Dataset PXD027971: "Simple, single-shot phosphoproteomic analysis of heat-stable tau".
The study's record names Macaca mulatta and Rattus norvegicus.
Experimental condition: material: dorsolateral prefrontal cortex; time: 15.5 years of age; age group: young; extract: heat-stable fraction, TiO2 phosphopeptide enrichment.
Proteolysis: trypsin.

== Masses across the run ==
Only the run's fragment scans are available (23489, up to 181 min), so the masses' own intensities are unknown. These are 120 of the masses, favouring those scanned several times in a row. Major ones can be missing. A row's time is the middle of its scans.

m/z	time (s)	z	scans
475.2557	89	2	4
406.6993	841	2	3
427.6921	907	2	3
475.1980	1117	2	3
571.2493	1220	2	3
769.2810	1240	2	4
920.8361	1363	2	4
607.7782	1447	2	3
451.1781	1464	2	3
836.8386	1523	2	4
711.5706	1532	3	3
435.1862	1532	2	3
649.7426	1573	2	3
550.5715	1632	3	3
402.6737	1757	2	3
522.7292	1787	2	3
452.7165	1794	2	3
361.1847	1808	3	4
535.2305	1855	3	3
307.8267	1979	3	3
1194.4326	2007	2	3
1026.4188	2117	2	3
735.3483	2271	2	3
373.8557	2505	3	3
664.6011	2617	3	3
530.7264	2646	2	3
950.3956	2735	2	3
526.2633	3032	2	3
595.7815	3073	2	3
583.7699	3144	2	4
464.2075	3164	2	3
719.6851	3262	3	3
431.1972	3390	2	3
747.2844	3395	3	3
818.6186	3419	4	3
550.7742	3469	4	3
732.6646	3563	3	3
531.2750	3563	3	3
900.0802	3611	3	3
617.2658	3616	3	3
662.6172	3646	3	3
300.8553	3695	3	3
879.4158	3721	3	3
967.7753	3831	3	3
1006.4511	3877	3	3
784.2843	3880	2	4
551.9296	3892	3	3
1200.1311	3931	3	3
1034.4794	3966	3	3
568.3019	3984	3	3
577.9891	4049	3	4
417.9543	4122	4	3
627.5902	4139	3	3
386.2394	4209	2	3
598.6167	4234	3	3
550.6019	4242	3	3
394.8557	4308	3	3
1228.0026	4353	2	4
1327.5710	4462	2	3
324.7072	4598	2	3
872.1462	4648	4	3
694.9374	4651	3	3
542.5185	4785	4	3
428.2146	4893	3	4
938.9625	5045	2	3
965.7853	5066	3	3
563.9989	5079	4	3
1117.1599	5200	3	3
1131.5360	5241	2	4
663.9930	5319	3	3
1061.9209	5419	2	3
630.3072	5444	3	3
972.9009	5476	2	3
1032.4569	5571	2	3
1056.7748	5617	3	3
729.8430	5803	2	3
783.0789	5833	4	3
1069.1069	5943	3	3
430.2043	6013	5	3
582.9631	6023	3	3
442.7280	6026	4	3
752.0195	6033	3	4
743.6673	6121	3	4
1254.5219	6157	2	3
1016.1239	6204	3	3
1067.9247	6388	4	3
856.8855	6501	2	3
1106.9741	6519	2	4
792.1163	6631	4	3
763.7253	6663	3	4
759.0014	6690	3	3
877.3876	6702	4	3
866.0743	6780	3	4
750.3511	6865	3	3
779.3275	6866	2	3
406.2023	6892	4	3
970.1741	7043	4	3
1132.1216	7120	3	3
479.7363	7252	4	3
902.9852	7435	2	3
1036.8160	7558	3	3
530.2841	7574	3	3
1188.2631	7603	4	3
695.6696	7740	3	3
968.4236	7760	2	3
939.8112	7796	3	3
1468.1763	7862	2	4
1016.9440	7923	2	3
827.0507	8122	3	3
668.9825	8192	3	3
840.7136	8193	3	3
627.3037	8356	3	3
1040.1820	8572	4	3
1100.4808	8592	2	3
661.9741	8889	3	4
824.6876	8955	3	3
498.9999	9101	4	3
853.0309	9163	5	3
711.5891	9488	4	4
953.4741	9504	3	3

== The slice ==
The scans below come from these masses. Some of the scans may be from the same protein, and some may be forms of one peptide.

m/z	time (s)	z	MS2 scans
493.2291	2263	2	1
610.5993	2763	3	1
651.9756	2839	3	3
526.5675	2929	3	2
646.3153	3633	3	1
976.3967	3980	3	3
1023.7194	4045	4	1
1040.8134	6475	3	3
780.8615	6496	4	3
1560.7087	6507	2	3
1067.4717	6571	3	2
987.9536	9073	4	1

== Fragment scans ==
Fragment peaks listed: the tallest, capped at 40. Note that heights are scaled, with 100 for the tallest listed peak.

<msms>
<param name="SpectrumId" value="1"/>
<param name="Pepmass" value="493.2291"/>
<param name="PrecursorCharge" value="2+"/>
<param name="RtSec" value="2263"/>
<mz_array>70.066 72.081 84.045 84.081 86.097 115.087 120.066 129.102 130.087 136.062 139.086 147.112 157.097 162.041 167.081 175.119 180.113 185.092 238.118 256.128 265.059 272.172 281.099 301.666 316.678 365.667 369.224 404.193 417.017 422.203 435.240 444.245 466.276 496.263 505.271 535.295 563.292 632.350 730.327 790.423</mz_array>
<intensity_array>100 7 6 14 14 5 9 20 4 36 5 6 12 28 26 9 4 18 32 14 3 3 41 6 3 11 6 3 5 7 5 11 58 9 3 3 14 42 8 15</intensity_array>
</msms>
Best hit: PSAPS[Phospho]PPPR - 0.99
Peak assignments:
70.066,immonium P
157.097,a2
167.081,b2-H2O
175.119,y1
185.092,b2
238.118,b3-H2O
256.128,b3
265.059,int PS[Phospho]
272.172,y2
316.678,y6-H3PO4++
365.667,y6++
369.224,y3
422.203,b5-H3PO4
466.276,y4
535.295,y5-H3PO4
632.350,y6-H3PO4
730.327,y6
790.423,y8-H3PO4

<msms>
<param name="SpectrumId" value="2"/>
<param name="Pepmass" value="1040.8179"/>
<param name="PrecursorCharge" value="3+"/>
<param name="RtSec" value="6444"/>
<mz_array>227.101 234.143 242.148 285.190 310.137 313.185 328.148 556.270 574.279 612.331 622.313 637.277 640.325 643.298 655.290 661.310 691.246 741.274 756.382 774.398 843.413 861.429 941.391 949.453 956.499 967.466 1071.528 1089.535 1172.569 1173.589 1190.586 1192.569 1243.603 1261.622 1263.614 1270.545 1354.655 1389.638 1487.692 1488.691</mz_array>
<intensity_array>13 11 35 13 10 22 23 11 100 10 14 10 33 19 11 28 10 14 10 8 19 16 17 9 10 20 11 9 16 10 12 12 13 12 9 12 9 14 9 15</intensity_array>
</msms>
Best hit: AGLAPETPETPAGASETAQATDLSLS[Phospho]PGGESK - 0.75; else AGLAPETPETPAGASETAQATDLS[Phospho]LSPGGESK - 0.05
Localization is not certain.
Peak assignments for the first candidate:
227.101,int PE
234.143,y2
242.148,b3
285.190,a4
310.137,int PET-H2O
313.185,b4
328.148,int PET
556.270,y6-H2O
574.279,y6
612.331,a7
622.313,b7-H2O
640.325,b7
643.298,y7-H3PO4
655.290,int PETPET
741.274,y7
756.382,y8-H3PO4
843.413,y9-H3PO4
941.391,y9
949.453,b10-H2O
956.499,y10-H3PO4
967.466,b10
1071.528,y11-H3PO4
1172.569,y12-H3PO4
1192.569,b13
1243.603,y13-H3PO4
1263.614,b14
1270.545,y12

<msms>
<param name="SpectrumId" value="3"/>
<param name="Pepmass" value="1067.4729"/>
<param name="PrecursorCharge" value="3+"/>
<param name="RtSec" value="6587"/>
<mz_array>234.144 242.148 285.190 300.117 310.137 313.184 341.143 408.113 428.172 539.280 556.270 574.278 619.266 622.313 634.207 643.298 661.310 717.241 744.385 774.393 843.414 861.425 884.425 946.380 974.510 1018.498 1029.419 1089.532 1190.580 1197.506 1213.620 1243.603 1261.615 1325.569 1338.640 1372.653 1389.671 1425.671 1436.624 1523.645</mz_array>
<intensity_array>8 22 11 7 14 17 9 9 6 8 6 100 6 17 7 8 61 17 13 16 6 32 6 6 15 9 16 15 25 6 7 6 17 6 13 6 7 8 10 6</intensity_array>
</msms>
Best hit: AGLAPET[Phospho]PET[Phospho]PAGASETAQATDLSLSPGGESK - 0.95
Peak assignments:
234.144,y2
242.148,b3
285.190,a4
313.184,b4
341.143,int PGGE
408.113,int PET[Phospho]
428.172,int PGGES
539.280,b6
556.270,y6-H2O
574.278,y6
622.313,b7-H3PO4
634.207,int PET[Phospho]PE
643.298,y7-H2O
661.310,y7
774.393,y8
843.414,y9-H2O
861.425,y9
946.380,b9
974.510,y10
1029.419,b10-H3PO4
1089.532,y11
1190.580,y12
1197.506,b12-H3PO4
1243.603,y13-H2O
1261.615,y13
1325.569,b14-H3PO4
1372.653,y14-NH3
1389.671,y14

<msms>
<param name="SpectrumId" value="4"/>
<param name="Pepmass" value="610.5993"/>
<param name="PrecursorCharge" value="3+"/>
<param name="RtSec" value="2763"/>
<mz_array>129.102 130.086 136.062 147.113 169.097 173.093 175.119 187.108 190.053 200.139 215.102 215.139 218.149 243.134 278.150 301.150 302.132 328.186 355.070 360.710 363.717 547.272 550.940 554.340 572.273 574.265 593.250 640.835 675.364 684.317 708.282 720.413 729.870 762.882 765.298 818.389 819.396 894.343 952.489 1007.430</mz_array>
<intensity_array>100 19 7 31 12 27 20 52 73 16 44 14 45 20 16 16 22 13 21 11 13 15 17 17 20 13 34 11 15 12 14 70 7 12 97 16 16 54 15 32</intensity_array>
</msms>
Best hit: [Acetyl]-M[Oxidation]EDKVTS[Phospho]PEKAEEAK - 0.80; else [Acetyl]-M[Oxidation]EDKVT[Phospho]SPEKAEEAK - 0.10
Localization is not certain.
Peak assignments for the first candidate:
129.102,y1-H2O
130.086,y1-NH3
147.113,y1
190.053,b1
200.139,y2-H2O
218.149,y2
547.272,y5
675.364,y6

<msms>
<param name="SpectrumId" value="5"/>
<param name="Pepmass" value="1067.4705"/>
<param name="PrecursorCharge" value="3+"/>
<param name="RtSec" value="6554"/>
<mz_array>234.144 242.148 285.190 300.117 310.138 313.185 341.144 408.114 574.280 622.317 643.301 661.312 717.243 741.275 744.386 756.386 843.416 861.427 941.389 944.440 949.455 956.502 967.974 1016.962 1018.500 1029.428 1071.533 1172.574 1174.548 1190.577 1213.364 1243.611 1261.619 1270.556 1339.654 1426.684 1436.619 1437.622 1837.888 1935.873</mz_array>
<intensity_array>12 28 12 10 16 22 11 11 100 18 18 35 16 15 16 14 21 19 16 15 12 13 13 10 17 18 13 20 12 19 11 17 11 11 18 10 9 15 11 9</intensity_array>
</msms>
The same precursor as scan 3. A modification may sit on another residue here, which would move the fragments between the two sites. Shared peaks include scan 3's b3, b4, y2 and y6.
Best hit: AGLAPET[Phospho]PETPAGASETAQATDLSLS[Phospho]PGGESK - 0.90
Peak assignments:
234.144,y2
242.148,b3
285.190,a4
313.185,b4
341.144,int PGGE
408.114,int PET[Phospho]
574.280,y6
622.317,b7-H3PO4
643.301,y7-H3PO4
741.275,y7
756.386,y8-H3PO4
843.416,y9-H3PO4
941.389,y9
944.440,y20-H3PO4++
949.455,b10-H3PO4
956.502,y10-H3PO4
1029.428,b10-H2O
1071.533,y11-H3PO4
1172.574,y12-H3PO4
1243.611,y13-H3PO4
1270.556,y12

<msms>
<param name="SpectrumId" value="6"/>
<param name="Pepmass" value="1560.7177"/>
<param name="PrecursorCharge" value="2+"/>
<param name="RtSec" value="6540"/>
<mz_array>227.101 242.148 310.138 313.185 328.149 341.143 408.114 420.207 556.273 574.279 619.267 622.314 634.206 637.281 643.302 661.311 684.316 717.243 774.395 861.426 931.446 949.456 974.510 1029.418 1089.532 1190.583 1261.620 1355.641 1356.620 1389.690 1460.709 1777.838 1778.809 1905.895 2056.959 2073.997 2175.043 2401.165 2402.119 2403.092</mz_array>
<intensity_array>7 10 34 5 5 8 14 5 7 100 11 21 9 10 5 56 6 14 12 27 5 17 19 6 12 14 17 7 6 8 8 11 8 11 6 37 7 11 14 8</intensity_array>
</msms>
Compared with scan 5, this peptide measures about 79.97 Da lighter. The peaks in common include that scan's b3, b4 and y6. Shifted by that mass: scan 5's y7 to 661.311, y9 to 861.426, y12 to 1190.583.
Best hit: AGLAPET[Phospho]PETPAGASETAQATDLSLSPGGESK - 0.95
Peak assignments:
227.101,int PE
242.148,b3
310.138,int PET-H2O
313.185,b4
328.149,int PET
341.143,int PGGE
408.114,int PET[Phospho]
420.207,y4
556.273,y6-H2O
574.279,y6
622.314,b7-H3PO4
634.206,int PET[Phospho]PE
643.302,y7-H2O
661.311,y7
774.395,y8
861.426,y9
949.456,b10-H3PO4
974.510,y10
1029.418,b10-H2O
1089.532,y11
1190.583,y12
1261.620,y13
1355.641,y28-H3PO4++
1389.690,y14
1460.709,y15
1777.838,y18
1905.895,y20
2056.959,y22-NH3
2073.997,y22
2175.043,y23

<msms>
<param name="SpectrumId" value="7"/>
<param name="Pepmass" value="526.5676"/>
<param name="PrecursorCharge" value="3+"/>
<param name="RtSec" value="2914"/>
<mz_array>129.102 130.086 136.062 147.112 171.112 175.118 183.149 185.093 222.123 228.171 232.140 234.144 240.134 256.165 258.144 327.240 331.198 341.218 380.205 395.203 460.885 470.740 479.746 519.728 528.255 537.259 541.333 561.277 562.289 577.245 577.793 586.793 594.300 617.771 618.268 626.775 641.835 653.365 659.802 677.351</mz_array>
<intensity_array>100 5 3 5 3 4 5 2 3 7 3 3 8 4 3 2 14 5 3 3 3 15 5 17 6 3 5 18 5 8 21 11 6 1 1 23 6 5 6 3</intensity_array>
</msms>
Best hit: unassigned

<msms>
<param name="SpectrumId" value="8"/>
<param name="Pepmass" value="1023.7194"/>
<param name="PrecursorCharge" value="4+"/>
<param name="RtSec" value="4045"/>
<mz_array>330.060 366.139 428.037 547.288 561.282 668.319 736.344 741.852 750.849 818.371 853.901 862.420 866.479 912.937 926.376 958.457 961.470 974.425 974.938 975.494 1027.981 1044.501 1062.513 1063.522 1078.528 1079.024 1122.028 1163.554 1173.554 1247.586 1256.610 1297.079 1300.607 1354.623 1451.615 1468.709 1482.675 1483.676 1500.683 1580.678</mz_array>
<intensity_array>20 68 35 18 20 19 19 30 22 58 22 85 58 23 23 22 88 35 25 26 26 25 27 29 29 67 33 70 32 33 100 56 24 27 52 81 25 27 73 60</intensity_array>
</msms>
Best hit: TQSEESRPQS[Phospho]LQQ[Deamidated]PATSTTETPASPAHTTPQTQSTSGR - 0.30; else TQSEESRPQS[Phospho]LQ[Deamidated]QPATSTTETPASPAHTTPQTQSTSGR - 0.25; else TQSEESRPQ[Deamidated]S[Phospho]LQQPATSTTETPASPAHTTPQTQSTSGR - 0.20; else TQSEESRPQS[Phospho]LQQPATSTTETPASPAHTTPQTQSTSGR isolated at M+1 - 0.05
The extra dalton could be deamidation or an isotope peak.
Peak assignments for the first candidate:
736.344,y7
741.852,b13-H3PO4++
818.371,b7
853.901,y17-NH3++
862.420,y17++
912.937,y18++
961.470,y9
1027.981,y20++
1044.501,y10-H2O
1062.513,y10
1063.522,y10 isotope
1078.528,y21++
1079.024,y21++ isotope
1122.028,y22++
1163.554,y11
1247.586,y25-H2O++
1256.610,y25++
1300.607,y12
1354.623,y13-NH3
1451.615,b12
1468.709,y14
1482.675,b13-H3PO4
1483.676,b13-H3PO4 isotope
1580.678,b13

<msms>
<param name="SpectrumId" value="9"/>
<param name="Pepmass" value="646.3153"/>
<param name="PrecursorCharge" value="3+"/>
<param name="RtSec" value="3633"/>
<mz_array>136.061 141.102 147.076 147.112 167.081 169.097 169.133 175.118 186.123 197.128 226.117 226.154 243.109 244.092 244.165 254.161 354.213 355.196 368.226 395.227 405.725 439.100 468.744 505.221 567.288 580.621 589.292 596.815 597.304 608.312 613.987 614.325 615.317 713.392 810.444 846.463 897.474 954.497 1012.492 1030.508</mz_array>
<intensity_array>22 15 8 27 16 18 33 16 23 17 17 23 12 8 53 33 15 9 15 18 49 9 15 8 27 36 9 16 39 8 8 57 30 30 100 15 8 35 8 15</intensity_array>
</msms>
Best hit: KGS[Phospho]LKNGSMGSPVNQQPK - 0.75; else KGSLKNGS[Phospho]MGSPVNQQPK - 0.25
Localization is not certain.
Peak assignments for the first candidate:
147.112,y1
169.097,b2-NH3
169.133,int PV-CO
186.123,b2
197.128,int PV
226.117,int QP
226.154,y2-H2O
243.109,int NQ
244.165,y2
354.213,y3-H2O
355.196,y3-NH3
368.226,b4-H3PO4
405.725,y7++
468.744,y9-H2O++
567.288,int PVNQQ
614.325,y5
713.392,y6
810.444,y7
897.474,y8
954.497,y9

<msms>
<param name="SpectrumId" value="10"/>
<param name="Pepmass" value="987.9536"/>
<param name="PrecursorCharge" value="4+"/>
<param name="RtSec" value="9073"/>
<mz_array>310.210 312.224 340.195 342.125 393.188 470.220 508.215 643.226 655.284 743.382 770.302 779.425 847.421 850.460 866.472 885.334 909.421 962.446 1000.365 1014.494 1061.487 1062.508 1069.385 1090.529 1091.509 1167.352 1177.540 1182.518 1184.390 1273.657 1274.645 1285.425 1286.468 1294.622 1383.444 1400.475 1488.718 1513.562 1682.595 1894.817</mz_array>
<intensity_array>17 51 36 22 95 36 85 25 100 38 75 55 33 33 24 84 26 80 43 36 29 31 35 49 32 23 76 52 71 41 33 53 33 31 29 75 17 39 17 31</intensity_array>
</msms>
Best hit: LVVPNKGYSSLDQSPDEKPLVALDTDS[Phospho]DDDFDMSR - 0.90
Peak assignments:
310.210,int PLV
312.224,b3
340.195,int PNK
342.125,int PDE
393.188,y3
470.220,int PDEK
508.215,y4
643.226,y11-H3PO4++
655.284,y5
770.302,y6
885.334,y7
1000.365,y8
1069.385,y9-H3PO4
1167.352,y9
1184.390,y10-H3PO4
1273.657,b12
1274.645,b24-H2O++
1383.444,y11
1400.475,y12-H3PO4
1513.562,y13-H3PO4
1682.595,y14

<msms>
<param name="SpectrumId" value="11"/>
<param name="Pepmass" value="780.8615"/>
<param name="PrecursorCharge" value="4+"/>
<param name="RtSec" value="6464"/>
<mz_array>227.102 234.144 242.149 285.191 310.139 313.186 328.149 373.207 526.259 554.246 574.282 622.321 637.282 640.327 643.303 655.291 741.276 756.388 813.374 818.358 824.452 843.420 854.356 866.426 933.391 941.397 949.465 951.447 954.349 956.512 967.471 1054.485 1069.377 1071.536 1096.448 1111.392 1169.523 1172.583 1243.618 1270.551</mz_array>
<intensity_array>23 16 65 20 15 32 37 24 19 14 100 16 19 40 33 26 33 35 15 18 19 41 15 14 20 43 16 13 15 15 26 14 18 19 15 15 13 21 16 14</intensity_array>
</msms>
Same neutral mass as scan 6, at another charge. A modification may sit on another residue here, which would move the fragments between the two sites. Recurring here: scan 6's b3, b4 and y6.
Best hit: AGLAPETPETPAGASETAQATDLSLS[Phospho]PGGESK - 0.90
Peak assignments:
227.102,int PE
234.144,y2
242.149,b3
285.191,a4
310.139,int PET-H2O
313.186,b4
328.149,int PET
554.246,int PETPE
574.282,y6
622.321,b7-H2O
640.327,b7
643.303,y7-H3PO4
655.291,int PETPET
741.276,y7
756.388,y8-H3PO4
843.420,y9-H3PO4
854.356,y8
866.426,b9
941.397,y9
949.465,b10-H2O
956.512,y10-H3PO4
967.471,b10
1054.485,y10
1071.536,y11-H3PO4
1172.583,y12-H3PO4
1243.618,y13-H3PO4
1270.551,y12

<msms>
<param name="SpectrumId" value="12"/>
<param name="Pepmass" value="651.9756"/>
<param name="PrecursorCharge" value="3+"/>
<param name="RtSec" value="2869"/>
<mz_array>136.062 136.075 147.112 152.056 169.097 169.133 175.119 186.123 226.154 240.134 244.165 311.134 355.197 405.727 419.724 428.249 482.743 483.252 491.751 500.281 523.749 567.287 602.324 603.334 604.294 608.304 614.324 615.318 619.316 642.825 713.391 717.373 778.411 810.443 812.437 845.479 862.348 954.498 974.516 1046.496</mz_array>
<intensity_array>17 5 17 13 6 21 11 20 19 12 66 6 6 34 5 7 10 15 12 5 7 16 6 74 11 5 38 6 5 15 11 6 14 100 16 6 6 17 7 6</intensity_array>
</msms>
Best hit: KGS[Phospho]LKN[Deamidated]GSM[Oxidation]GSPVNQQPK - 0.90
Peak assignments:
147.112,y1
169.097,b2-NH3
186.123,b2
226.154,y2-H2O
244.165,y2
355.197,y3-NH3
405.727,y7++
483.252,y4-NH3
500.281,y4
523.749,b11-H3PO4++
567.287,int PVNQQ
614.324,y5
619.316,precursor-H3PO4+++
713.391,y6
810.443,y7
954.498,y9
1046.496,b11-H3PO4

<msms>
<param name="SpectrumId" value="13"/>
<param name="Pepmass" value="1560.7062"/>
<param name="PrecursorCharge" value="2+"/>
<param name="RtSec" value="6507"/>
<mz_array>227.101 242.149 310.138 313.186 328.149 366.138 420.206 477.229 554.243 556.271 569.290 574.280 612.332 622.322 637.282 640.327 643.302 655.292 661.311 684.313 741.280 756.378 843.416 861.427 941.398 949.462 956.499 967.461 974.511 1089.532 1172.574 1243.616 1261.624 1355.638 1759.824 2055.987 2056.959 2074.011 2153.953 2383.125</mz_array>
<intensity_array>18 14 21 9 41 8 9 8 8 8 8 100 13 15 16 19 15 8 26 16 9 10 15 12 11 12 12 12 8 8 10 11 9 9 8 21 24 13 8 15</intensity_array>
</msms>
The same neutral mass as scan 11, in a different charge state. Recurring here: scan 11's b3, b4, b7, b10, y6, y7 and y9.
Best hit: AGLAPETPETPAGASETAQATDLSLS[Phospho]PGGESK - 0.70; else AGLAPETPETPAGAS[Phospho]ETAQATDLSLSPGGESK - 0.05; else AGLAPETPETPAGASET[Phospho]AQATDLSLSPGGESK - 0.05
Localization is not certain.
Peak assignments for the first candidate:
227.101,int PE
242.149,b3
310.138,int PET-H2O
313.186,b4
328.149,int PET
420.206,y4
477.229,y5
554.243,int PETPE
556.271,y6-H2O
574.280,y6
612.332,a7
622.322,b7-H2O
640.327,b7
643.302,y7-H3PO4
655.292,int PETPET
741.280,y7
756.378,y8-H3PO4
843.416,y9-H3PO4
941.398,y9
949.462,b10-H2O
956.499,y10-H3PO4
967.461,b10
1172.574,y12-H3PO4
1243.616,y13-H3PO4
1355.638,y28-H3PO4++
1759.824,y18-H3PO4
2055.987,y22-H3PO4
2153.953,y22
2383.125,y25-H3PO4

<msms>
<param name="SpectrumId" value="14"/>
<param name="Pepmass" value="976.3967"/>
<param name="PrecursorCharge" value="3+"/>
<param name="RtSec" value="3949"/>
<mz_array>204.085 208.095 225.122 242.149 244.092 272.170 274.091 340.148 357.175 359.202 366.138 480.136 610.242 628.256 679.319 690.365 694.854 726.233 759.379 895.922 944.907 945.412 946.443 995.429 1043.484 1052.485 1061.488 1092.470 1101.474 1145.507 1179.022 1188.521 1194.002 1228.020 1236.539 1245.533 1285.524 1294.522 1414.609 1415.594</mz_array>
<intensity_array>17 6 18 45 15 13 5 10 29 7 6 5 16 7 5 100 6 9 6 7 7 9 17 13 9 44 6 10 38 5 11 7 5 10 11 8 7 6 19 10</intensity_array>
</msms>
Best hit: LQDS[Phospho]SDPDTGSEEEGSSRLS[Phospho]PPHSPR - 0.45; else LQDSS[Phospho]DPDTGSEEEGSSRLS[Phospho]PPHSPR - 0.25; else LQDS[Phospho]SDPDTGSEEEGSS[Phospho]RLSPPHSPR - 0.05; else LQDS[Phospho]SDPDTGSEEEGS[Phospho]SRLSPPHSPR - 0.05
Localization is not certain.
Peak assignments for the first candidate:
225.122,b2-NH3
242.149,b2
244.092,int QD
272.170,y2
340.148,b3-NH3
357.175,b3
359.202,y3
628.256,b6-H3PO4
679.319,y12++
690.365,y6
694.854,y13-H3PO4++
726.233,b6
759.379,y7-H3PO4
895.922,y17-H3PO4++
944.907,y17++
945.412,y17++ isotope
946.443,y18-H3PO4++
995.429,y18++
1052.485,y20-H3PO4++
1092.470,y20-H2O++
1101.474,y20++
1294.522,y24-H3PO4++

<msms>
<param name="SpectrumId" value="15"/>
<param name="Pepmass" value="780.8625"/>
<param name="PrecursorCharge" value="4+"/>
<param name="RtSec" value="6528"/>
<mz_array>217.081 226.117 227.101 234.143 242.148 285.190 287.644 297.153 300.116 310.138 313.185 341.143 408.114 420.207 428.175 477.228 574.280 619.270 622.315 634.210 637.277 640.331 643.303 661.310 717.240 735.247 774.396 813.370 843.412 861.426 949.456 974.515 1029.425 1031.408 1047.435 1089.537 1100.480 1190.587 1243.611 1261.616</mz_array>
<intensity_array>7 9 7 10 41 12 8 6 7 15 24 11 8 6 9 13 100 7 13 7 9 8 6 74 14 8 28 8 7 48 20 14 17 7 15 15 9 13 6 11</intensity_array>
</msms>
Best hit: AGLAPETPET[Phospho]PAGASETAQATDLSLSPGGESK - 0.45; else AGLAPET[Phospho]PETPAGASETAQATDLSLSPGGESK - 0.45
Localization is not certain.
Peak assignments for the first candidate:
217.081,int SE
226.117,int PAG
227.101,int PE
234.143,y2
242.148,b3
285.190,a4
287.644,y6++
297.153,int PAGA
313.185,b4
341.143,int PGGE
408.114,int PET[Phospho]
420.207,y4
428.175,int PGGES
477.228,y5
574.280,y6
622.315,b7-H2O
640.331,b7
643.303,y7-H2O
661.310,y7
774.396,y8
843.412,y9-H2O
861.426,y9
949.456,b10-H3PO4
974.515,y10
1029.425,b10-H2O
1047.435,b10
1089.537,y11
1190.587,y12
1243.611,y13-H2O
1261.616,y13

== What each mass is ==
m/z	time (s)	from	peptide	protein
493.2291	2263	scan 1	PSAPS[Phospho]PPPR	LYSMD2
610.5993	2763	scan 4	[Acetyl]-M[Oxidation]EDKVTS[Phospho]PEKAEEAK (site uncertain)	Arpp19
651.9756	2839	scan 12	KGS[Phospho]LKN[Deamidated]GSM[Oxidation]GSPVNQQPK	FAM219A
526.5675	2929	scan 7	unknown	-
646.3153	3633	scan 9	KGS[Phospho]LKNGSMGSPVNQQPK (site uncertain)	FAM219A
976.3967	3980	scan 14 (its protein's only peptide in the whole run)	LQDS[Phospho]SDPDTGSEEEGSSRLS[Phospho]PPHSPR (only a guess)	ARHGEF2, if the peptide is right (rests on one peptide)
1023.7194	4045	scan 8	TQSEESRPQS[Phospho]LQQ[Deamidated]PATSTTETPASPAHTTPQTQSTSGR (only a guess)	ATF2, if the peptide is right
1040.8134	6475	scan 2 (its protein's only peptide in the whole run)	AGLAPETPETPAGASETAQATDLSLS[Phospho]PGGESK (uncertain)	PRRT2, if the peptide is right (rests on one peptide)
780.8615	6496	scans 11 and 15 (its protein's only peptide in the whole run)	AGLAPETPETPAGASETAQATDLSLS[Phospho]PGGESK	PRRT2 (rests on one peptide)
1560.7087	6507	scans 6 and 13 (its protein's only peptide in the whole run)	AGLAPET[Phospho]PETPAGASETAQATDLSLSPGGESK	PRRT2 (rests on one peptide)
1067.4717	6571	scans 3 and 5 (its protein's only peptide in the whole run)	AGLAPET[Phospho]PET[Phospho]PAGASETAQATDLSLSPGGESK	PRRT2 (rests on one peptide)
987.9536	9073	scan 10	LVVPNKGYSSLDQSPDEKPLVALDTDS[Phospho]DDDFDMSR	FAM219A

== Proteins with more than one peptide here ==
- Scans 9, 10 and 12: 2 peptides of Family with sequence similarity 219 member A (FAM219A, F7HCD2). These scans cover residues 62-79 and 89-123 of its 185 residues.